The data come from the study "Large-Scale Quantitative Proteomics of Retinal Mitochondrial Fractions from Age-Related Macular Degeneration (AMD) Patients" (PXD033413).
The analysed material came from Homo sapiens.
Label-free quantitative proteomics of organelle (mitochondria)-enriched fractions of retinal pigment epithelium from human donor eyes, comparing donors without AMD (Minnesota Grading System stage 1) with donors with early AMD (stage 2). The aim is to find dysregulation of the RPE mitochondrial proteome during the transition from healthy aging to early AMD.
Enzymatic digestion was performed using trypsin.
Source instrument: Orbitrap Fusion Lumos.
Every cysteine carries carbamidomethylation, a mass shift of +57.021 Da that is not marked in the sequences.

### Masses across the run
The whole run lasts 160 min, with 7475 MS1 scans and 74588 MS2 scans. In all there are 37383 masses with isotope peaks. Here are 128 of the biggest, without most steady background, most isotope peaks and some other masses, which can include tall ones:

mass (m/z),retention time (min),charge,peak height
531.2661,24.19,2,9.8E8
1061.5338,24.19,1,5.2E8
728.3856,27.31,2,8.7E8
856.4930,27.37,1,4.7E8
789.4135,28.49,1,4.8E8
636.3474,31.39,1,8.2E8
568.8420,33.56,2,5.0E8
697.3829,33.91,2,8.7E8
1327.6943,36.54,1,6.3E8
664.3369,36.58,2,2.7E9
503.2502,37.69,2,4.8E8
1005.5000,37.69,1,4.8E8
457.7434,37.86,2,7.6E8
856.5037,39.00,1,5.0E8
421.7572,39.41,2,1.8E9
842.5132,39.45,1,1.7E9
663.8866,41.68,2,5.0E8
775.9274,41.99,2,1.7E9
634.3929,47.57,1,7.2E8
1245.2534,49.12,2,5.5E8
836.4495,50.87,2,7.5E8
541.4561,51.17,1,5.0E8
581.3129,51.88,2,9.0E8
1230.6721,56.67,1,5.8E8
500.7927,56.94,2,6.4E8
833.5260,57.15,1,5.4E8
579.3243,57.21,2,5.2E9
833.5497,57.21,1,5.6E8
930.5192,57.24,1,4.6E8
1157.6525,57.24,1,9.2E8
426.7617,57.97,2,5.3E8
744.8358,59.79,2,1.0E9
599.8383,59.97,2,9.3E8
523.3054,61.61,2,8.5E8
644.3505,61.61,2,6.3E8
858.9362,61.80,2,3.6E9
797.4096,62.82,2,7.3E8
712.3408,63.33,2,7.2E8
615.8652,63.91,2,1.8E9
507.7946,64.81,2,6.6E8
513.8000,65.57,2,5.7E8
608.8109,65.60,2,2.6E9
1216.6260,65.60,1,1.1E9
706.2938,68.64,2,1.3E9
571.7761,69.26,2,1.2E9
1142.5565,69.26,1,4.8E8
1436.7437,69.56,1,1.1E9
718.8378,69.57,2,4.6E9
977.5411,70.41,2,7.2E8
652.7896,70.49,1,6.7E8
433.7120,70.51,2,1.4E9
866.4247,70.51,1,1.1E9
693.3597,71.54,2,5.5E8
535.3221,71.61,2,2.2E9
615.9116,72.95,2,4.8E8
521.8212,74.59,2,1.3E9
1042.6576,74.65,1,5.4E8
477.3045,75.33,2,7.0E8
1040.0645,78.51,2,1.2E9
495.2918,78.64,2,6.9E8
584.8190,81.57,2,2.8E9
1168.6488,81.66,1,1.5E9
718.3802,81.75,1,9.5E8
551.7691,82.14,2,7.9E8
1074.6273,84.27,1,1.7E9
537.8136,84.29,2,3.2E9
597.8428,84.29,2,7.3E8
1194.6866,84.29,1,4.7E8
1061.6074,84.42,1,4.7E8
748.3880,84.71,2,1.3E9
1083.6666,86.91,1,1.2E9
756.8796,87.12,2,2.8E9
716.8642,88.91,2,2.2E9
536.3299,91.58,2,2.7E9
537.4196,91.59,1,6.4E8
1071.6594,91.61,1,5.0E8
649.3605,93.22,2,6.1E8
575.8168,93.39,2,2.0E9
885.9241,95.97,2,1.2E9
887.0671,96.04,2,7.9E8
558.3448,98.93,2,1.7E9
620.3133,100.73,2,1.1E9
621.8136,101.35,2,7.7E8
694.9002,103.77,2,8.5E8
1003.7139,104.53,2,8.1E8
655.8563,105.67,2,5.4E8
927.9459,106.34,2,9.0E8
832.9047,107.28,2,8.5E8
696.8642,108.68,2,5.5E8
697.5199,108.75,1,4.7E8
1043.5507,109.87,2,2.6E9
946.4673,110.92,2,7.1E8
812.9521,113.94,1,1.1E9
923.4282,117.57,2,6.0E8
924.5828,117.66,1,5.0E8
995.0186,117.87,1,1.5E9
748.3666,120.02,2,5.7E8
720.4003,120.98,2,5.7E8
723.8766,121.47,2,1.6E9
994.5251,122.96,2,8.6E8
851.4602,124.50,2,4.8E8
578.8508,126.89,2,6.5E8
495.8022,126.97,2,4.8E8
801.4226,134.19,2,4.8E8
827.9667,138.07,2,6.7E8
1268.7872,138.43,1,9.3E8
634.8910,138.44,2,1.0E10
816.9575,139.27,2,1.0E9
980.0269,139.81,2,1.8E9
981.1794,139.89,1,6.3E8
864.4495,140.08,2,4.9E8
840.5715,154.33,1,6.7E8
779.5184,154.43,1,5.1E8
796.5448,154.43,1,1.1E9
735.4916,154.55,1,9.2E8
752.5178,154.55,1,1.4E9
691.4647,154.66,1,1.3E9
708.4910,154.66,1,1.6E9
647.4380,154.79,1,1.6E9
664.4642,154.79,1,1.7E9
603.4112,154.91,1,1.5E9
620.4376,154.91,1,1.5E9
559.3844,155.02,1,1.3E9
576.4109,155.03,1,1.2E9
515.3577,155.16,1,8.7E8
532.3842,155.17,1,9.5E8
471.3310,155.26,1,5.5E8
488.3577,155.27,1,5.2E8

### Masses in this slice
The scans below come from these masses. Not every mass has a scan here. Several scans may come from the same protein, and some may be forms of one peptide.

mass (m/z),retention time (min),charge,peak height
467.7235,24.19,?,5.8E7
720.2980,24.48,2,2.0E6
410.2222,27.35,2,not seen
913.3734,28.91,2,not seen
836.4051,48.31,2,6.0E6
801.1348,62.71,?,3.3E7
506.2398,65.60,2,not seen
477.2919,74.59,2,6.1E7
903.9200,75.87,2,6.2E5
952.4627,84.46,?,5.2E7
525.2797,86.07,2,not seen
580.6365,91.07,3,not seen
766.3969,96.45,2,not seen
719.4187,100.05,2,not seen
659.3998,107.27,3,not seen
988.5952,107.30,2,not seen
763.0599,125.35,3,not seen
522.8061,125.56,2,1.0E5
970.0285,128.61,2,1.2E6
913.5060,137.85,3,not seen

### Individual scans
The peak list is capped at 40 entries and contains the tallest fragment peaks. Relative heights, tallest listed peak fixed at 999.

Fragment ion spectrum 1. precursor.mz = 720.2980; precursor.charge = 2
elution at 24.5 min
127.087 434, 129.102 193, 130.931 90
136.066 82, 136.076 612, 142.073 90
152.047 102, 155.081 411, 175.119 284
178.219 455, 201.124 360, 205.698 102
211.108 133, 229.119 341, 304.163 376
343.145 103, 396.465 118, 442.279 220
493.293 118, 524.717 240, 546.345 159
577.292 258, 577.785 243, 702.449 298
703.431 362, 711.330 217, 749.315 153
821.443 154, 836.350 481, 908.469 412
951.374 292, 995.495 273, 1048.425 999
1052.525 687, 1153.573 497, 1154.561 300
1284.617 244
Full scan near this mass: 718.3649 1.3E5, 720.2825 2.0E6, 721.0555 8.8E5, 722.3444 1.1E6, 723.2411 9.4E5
Peak labels: imm. Y 136.076, y1 175.119, a2 201.124, b2-18 211.108, b2 229.119, y2 304.163, y10(2+) 524.717, y7 749.315, y8 836.350, y9 951.374, y10 1048.425
Sequences that fit:
1. EVYPDSGSADDER [99%]
Source protein: Lysosomal cobalamin transporter ABCD4 (ABCD4, O14678)

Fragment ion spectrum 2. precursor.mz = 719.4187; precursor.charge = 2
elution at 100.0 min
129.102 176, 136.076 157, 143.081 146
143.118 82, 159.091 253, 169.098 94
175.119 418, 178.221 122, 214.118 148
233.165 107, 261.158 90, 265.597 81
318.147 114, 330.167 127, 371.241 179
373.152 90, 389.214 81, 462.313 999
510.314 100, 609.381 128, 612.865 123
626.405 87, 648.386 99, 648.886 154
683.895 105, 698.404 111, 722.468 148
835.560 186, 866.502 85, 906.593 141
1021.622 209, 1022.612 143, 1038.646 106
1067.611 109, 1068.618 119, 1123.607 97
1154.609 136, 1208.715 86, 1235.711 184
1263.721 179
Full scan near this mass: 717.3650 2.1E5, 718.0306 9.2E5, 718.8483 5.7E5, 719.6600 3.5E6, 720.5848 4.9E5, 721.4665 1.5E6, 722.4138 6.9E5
Peak labels: none
Sequences that fit: unassigned

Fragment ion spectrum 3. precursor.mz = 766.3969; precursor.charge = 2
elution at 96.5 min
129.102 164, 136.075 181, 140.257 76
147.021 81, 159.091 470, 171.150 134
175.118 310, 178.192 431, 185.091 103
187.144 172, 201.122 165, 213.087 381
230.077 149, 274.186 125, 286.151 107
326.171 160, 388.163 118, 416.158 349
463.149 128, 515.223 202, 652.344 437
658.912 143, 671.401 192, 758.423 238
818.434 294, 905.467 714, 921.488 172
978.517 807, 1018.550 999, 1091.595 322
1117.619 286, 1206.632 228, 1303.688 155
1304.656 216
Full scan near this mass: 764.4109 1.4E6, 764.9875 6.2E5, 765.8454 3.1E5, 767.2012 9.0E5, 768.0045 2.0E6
Peak labels: imm. Y 136.075, y1 175.118, a2 201.122, y2 274.186, b3 326.171, y11(2+) 652.344, y5 671.401, y6 758.423, y7 921.488, y8 978.517, y9 1091.595, y10 1206.632, y11 1303.688
Sequences that fit:
1. IDPDLGYSFLHVR [99%]
Source protein: Frizzled-3 (FZD3, Q9NPG1)
Probable co-eluting peptide: DNWVLSSEISQVR/2 at m/z 766.89, with b2 230.077, b3 416.158, b4 515.223, y7 818.434, y8 905.467, y9 1018.550, y10 1117.619

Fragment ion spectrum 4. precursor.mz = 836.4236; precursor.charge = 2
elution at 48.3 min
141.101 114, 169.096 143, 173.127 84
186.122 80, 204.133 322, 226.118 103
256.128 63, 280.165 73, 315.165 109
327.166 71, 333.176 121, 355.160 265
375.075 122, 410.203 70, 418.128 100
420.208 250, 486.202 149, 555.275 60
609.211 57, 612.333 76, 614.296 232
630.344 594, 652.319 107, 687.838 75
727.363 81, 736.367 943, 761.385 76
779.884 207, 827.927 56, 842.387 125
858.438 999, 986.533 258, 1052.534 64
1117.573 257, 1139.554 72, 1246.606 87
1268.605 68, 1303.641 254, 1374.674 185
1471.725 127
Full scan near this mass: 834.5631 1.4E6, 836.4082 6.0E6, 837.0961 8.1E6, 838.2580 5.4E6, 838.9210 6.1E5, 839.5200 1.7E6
Peak labels: internal-PA-28 141.101, internal-PA 169.096, a2 173.127, y2-18 186.122, y2 204.133, internal-PAG 226.118, internal-SPA 256.128, b3-18 280.165, y3-18 315.165, y3 333.176, internal-PAGE 355.160, y4 420.208, internal-PAGEM 486.202, b6 555.275, y6-18 612.333, internal-PAGEMK 614.296, y6 630.344, y12(2+) 652.319, y13(2+) 687.838, y14-18(2+) 727.363, y14(2+) 736.367, y7 761.385, y15(2+) 779.884, y8 858.438, y9 986.533, y10 1117.573, b11 1139.554, y11 1246.606, y12 1303.641, y13 1374.674, y14 1471.725
Sequences that fit:
1. LSPAGEMKPMPLSEGK [99%]
Source protein: Bcl-2-like protein 13 (BCL2L13, Q9BXK5)

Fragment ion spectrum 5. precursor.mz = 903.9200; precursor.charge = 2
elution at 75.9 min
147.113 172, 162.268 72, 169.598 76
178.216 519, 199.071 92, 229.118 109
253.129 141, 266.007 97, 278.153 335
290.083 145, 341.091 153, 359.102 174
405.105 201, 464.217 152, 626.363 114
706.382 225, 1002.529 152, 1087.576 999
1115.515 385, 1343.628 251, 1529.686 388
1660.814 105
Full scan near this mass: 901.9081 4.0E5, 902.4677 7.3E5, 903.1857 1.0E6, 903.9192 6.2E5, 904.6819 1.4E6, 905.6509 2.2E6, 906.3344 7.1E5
Peak labels: y1 147.113, y2 278.153, y4 464.217, b5 626.363, b10 1115.515, b12 1343.628, b14 1529.686
Sequences that fit:
1. LRDLQGAMDDLDADMK [90%]
Source protein: Utrophin (UTRN, P46939)

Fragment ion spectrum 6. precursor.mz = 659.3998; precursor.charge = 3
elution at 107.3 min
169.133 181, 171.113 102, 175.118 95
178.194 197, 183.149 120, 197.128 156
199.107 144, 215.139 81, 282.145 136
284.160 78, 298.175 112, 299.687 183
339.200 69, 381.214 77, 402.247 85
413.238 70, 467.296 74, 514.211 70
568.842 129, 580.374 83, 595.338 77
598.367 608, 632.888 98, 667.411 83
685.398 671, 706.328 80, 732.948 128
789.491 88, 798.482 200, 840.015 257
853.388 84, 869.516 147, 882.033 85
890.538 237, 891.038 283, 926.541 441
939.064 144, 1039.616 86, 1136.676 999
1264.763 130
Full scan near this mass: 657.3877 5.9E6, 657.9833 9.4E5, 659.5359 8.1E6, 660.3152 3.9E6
Peak labels: a2 169.133, internal-LG 171.113, y1 175.118, b2 197.128, internal-PT 199.107, internal-TL 215.139, internal-SPV 284.160, b3 298.175, y5(2+) 299.687, internal-PLGA 339.200, b4-18 381.214, y3 402.247, internal-PTTL 413.238, y11(2+) 568.842, y5 598.367, y12(2+) 632.888, y6 685.398, y14(2+) 732.948, y15(2+) 789.491, y7 798.482, y16(2+) 840.015, y8 869.516, y17(2+) 890.538, y17(2+)+i 891.038, y9 926.541, y18(2+) 939.064, y10 1039.616, y11 1136.676, y12 1264.763
Sequences that fit:
1. VPTTLSIKPLGAISPVLNR [99%]
Source protein: PDZ domain-containing protein 8 (PDZD8, Q8NEN9)

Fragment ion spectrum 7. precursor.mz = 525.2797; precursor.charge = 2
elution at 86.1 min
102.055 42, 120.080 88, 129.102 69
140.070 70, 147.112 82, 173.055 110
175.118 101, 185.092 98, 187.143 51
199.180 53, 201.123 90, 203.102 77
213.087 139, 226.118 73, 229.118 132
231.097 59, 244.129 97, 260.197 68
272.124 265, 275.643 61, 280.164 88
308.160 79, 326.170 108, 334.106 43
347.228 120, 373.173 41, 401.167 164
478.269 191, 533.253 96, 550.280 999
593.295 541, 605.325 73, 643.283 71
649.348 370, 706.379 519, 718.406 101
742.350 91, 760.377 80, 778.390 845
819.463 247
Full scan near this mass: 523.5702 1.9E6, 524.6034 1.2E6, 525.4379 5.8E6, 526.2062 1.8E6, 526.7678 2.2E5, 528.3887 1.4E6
Peak labels: a1 102.055, y1-18 129.102, y1 147.112, a2 203.102, b2-18 213.087, b2 231.097, y2 260.197, b3-18 326.170, internal-DMS 334.106, y3 347.228, y4 478.269, y5 593.295, y6 706.379, y7 819.463
Sequences that fit:
1. ETLLDMSLK [99%]
Source protein: Lysosomal cobalamin transporter ABCD4 (ABCD4, O14678)
Probable co-eluting peptide: DGVEVPFMR/2 at m/z 525.26, with b2 173.055, y1 175.118, b3 272.124, b4 401.167, y4 550.280, y5 649.348, y6 778.390

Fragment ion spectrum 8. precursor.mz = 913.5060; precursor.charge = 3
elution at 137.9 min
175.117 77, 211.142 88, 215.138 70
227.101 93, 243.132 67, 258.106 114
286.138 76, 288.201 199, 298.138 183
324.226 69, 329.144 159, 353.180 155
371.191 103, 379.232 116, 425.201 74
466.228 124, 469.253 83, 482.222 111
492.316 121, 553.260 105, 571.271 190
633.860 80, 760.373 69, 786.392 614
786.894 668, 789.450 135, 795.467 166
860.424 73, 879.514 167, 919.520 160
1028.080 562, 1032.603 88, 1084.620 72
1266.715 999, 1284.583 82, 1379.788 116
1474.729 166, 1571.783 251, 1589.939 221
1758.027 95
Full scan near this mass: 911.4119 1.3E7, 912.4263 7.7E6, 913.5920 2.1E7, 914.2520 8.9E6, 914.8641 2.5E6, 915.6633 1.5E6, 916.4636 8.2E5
Peak labels: y1 175.117, internal-LP 211.142, a2 215.138, internal-PE 227.101, b2 243.132, internal-QE 258.106, internal-PEA 298.138, internal-PLL 324.226, internal-QEA 329.144, b3-18 353.180, b3 371.191, internal-PAPL 379.232, internal-PEAPA 466.228, b4-18 482.222, internal-PAPLL 492.316, b5-18 553.260, b5 571.271, y12(2+) 633.860, y15(2+) 795.467, y17(2+) 879.514, y9 919.520, y20(2+) 1028.080, y10 1032.603, y21(2+) 1084.620, y12 1266.715, y13 1379.788, y15 1589.939, y17 1758.027
Sequences that fit:
1. ELQEALPEAPAPLLPHITATSLLGTR [90%]
Source protein: Bcl-2-like protein 13 (BCL2L13, Q9BXK5)

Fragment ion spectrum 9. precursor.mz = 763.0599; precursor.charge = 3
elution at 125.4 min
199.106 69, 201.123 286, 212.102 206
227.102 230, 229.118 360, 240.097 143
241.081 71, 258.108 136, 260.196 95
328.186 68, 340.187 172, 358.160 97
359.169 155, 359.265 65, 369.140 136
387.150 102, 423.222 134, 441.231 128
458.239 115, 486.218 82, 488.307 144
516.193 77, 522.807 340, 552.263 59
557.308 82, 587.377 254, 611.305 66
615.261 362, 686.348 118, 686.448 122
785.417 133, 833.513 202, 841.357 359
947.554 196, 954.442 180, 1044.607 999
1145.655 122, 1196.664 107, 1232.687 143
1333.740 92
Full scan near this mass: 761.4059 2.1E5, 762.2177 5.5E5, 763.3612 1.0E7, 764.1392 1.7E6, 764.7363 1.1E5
Peak labels: internal-TP 199.106, a2 201.123, internal-PN 212.102, internal-EP 227.102, b2 229.118, internal-EQ-18 240.097, internal-EQ 258.108, y2 260.196, internal-VVE 328.186, internal-PEL 340.187, b3 358.160, internal-PNF 359.169, y3 359.265, internal-EEQ-18 369.140, internal-EEQ 387.150, internal-PELT 441.231, internal-PNFV 458.239, b4 486.218, y4 488.307, internal-EEQE 516.193, y9(2+) 522.807, internal-PNFVV 557.308, y5 587.377, b5 615.261, internal-PNFVVE 686.348, y6 686.448, y7 833.513, b7 841.357, y8 947.554, b8 954.442, y9 1044.607, y10 1145.655, y11 1232.687, y12 1333.740
Sequences that fit:
1. VEEQEPELTSTPNFVVEVIK [99%]
Source protein: Complement component 1 Q subcomponent-binding protein, mitochondrial (C1QBP, Q07021)

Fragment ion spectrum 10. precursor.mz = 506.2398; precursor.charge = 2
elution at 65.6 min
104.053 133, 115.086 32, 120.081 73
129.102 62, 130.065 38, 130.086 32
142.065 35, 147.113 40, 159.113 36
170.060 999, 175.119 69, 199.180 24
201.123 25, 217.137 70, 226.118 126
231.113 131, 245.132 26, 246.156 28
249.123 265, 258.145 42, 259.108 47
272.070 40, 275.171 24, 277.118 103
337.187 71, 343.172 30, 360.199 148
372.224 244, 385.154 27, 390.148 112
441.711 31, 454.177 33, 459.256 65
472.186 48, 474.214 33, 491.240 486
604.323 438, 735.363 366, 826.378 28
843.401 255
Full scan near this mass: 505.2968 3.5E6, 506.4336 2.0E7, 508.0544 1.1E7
Peak labels: imm. M 104.053, imm. F 120.081, y1 175.119, internal-ML-28 217.137, internal-ML 245.132, y2 246.156, a2 249.123, b2-18 259.108, b2 277.118, y3-17 343.172, y3 360.199, b3-18 390.148, y4-17 474.214, y4 491.240, y5 604.323, y6 735.363
Sequences that fit:
1. EFMLMNAR [99%]
Source protein: Plasminogen receptor (KT) (PLGRKT, Q9HBL7)

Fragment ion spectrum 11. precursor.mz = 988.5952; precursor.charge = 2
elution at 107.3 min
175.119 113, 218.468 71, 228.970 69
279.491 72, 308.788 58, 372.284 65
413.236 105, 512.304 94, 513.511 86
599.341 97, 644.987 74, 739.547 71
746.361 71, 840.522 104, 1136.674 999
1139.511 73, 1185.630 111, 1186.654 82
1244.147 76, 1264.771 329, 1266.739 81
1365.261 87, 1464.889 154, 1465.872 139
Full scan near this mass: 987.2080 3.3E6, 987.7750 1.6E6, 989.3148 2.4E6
Same neutral mass as scan 6, at another charge and at about the same time. The peaks in common include that scan's y1, y11 and y12.
Peak labels: y1 175.119, internal-PTTL 413.236, b5 512.304, b6 599.341, b8 840.522, y11 1136.674, y12 1264.771, y14 1464.889
Sequences that fit:
1. VPTTLSIKPLGAISPVLNR [90%]
Source protein: PDZ domain-containing protein 8 (PDZD8, Q8NEN9)

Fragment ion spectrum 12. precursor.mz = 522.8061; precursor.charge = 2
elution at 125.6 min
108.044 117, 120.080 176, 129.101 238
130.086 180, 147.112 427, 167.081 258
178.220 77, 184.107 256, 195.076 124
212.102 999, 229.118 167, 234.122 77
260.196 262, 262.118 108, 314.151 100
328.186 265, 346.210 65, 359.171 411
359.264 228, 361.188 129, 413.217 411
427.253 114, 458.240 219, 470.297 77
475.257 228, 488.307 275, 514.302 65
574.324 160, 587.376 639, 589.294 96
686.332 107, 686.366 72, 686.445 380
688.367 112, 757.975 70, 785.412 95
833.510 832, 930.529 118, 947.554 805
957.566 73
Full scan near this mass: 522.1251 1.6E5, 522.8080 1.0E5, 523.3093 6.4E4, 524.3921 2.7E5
Relative to scan 9, the neutral mass is about 1242.56 Da lighter. Shared peaks include that scan's y2, y3, y4, y5, y6, y7 and y8.
Peak labels: imm. F 120.080, y1-18 129.101, y1-17 130.086, y1 147.112, a2 184.107, b2-17 195.076, b2 212.102, internal-VE 229.118, internal-NF-28 234.122, y2 260.196, internal-NF 262.118, internal-VVE 328.186, internal-FVV 346.210, b3 359.171, y3 359.264, internal-NFV 361.188, internal-VVEV 427.253, b4 458.240, y4-18 470.297, internal-FVVE 475.257, y4 488.307, y5 587.376, y6 686.445, b7 785.412, y7 833.510, y8-17 930.529, y8 947.554
Sequences that fit:
1. PNFVVEVIK [99%]
Source protein: Complement component 1 Q subcomponent-binding protein, mitochondrial (C1QBP, Q07021)

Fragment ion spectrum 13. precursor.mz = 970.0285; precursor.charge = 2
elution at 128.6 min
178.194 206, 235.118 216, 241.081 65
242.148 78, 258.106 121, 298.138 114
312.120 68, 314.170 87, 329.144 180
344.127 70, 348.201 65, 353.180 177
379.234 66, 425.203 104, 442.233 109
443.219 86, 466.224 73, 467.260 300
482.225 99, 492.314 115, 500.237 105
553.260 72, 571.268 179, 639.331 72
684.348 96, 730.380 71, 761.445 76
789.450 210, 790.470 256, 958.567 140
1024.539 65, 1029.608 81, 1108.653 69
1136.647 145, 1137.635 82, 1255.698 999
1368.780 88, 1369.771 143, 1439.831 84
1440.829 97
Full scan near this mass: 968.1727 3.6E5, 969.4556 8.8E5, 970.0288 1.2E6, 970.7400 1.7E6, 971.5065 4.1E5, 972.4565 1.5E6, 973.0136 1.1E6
Relative to scan 8, the neutral mass is about 799.45 Da lighter. Shared peaks include that scan's b5. Moved by the same mass: scan 8's y12 to 467.260 (y4 here), y15 to 790.470 (y7 here), y17 to 958.567 (y9 here).
Peak labels: internal-PH 235.118, internal-LQ 242.148, internal-QE 258.106, internal-PEA 298.138, internal-EAL 314.170, internal-QEA 329.144, internal-LPH 348.201, b3-18 353.180, internal-PAPL 379.234, internal-PEAPA 466.224, y4 467.260, b4-18 482.225, internal-PAPLL 492.314, b4 500.237, b5-18 553.260, b5 571.268, b6 684.348, y7 790.470, y9 958.567, y10 1029.608, y12 1255.698, y13 1368.780, y14 1439.831, y14+i 1440.829
Sequences that fit:
1. ELQEALPEAPAPLLPHIT [90%]
Source protein: Bcl-2-like protein 13 (BCL2L13, Q9BXK5)

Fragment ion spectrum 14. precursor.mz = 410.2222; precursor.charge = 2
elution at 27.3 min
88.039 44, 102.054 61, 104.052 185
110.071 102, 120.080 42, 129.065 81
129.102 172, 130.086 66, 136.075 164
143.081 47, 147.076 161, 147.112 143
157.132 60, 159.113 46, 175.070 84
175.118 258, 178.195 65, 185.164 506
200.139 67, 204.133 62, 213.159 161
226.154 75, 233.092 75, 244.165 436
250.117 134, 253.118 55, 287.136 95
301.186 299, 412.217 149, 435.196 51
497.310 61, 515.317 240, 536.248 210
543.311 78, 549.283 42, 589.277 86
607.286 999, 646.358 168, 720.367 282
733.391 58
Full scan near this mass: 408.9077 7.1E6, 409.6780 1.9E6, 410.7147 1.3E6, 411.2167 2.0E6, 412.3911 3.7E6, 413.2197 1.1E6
Peak labels: imm. E 102.054, imm. M 104.052, y1 175.118, a2 185.164, b2 213.159, y2-17 287.136, y3 435.196, y4 536.248, y5-18 589.277, y5 607.286, y6 720.367
Sequences that fit:
1. VLATMER [99%]
Source protein: Alpha-catulin (CTNNAL1, Q9UBT7)

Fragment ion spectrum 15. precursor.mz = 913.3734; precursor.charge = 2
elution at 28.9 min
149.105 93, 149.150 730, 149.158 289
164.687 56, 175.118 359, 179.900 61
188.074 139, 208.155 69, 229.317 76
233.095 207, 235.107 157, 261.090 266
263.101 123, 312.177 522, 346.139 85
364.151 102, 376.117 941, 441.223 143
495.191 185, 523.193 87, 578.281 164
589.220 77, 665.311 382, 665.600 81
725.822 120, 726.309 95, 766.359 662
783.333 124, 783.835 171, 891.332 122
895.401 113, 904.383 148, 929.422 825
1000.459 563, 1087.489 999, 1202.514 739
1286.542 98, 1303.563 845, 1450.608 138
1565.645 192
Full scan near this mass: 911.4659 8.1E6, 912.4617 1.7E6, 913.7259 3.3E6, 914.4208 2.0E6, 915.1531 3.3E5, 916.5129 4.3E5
Peak labels: y1 175.118, a2 233.095, internal-AY 235.107, b2 261.090, internal-DF 263.101, y2 312.177, internal-DFT-18 346.139, internal-DFT 364.151, b3 376.117, y3 441.223, y4 578.281, y5 665.311, y12(2+) 725.822, y6 766.359, y13(2+) 783.333, y13(2+)+i 783.835, y7 929.422, y8 1000.459, y9 1087.489, y10 1202.514, y11-17 1286.542, y11 1303.563
Sequences that fit:
1. MEDFTDSAYTSHEHR [99%]
Source protein: Alpha-catulin (CTNNAL1, Q9UBT7)

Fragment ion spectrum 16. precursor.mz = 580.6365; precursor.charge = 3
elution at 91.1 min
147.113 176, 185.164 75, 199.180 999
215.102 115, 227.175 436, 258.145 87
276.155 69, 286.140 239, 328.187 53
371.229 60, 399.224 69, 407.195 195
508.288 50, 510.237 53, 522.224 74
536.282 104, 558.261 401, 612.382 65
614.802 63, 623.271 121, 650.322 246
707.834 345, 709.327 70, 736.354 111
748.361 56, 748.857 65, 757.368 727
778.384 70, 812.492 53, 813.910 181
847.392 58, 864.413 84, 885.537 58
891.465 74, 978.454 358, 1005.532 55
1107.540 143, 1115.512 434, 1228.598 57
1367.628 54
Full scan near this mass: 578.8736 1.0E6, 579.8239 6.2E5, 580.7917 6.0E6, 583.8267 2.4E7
Peak labels: y1 147.113, a2 199.180, internal-VD 215.102, b2 227.175, y2-18 258.145, y2 276.155, internal-VDA 286.140, internal-LVD 328.187, internal-LVDA 399.224, y3 407.195, y4 522.224, y9(2+) 558.261, y10(2+) 614.802, y5 623.271, y11(2+) 650.322, y12(2+) 707.834, y6 736.354, y13-18(2+) 748.361, y13-17(2+) 748.857, y13(2+) 757.368, y14(2+) 813.910, y7-17 847.392, y7 864.413, y8 978.454, y9 1115.512, y10 1228.598
Sequences that fit:
1. LLVDAIHNQLTDMEK [99%]
Source protein: Ufm1-specific protease 2 (UFSP2, Q9NUQ7)

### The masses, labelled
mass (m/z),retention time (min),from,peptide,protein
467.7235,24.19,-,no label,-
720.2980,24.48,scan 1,EVYPDSGSADDER,ABCD4
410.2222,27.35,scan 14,VLATMER,CTNNAL1
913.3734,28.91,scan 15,MEDFTDSAYTSHEHR,CTNNAL1
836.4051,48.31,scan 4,LSPAGEMKPMPLSEGK,BCL2L13
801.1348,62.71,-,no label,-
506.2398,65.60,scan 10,EFMLMNAR,PLGRKT
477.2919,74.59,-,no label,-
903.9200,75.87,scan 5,LRDLQGAMDDLDADMK,UTRN
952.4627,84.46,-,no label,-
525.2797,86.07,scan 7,ETLLDMSLK,ABCD4
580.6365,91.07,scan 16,LLVDAIHNQLTDMEK,UFSP2
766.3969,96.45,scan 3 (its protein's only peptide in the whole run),IDPDLGYSFLHVR,FZD3 (rests on one peptide)
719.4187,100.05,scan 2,no label,-
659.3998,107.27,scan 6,VPTTLSIKPLGAISPVLNR,PDZD8
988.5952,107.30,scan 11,VPTTLSIKPLGAISPVLNR,PDZD8
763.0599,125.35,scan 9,VEEQEPELTSTPNFVVEVIK,C1QBP
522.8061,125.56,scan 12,PNFVVEVIK,C1QBP
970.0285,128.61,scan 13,ELQEALPEAPAPLLPHIT,BCL2L13
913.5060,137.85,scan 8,ELQEALPEAPAPLLPHITATSLLGTR,BCL2L13

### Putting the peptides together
- Scans 1 and 7: 2 peptides of Lysosomal cobalamin transporter ABCD4 (ABCD4, O14678). These scans cover residues 349-357 and 480-492 of its 606 residues.
- Scans 4, 8 and 13: 3 peptides of Bcl-2-like protein 13 (BCL2L13, Q9BXK5). These scans cover residues 333-358 and 443-458 of its 485 residues.
- Scans 9 and 12: 2 peptides of Complement component 1 Q subcomponent-binding protein, mitochondrial (C1QBP, Q07021). These scans cover residues 155-174 of its 282 residues.
- Scans 14 and 15: 2 peptides of Alpha-catulin (CTNNAL1, Q9UBT7). These scans cover residues 174-180 and 329-343 of its 734 residues.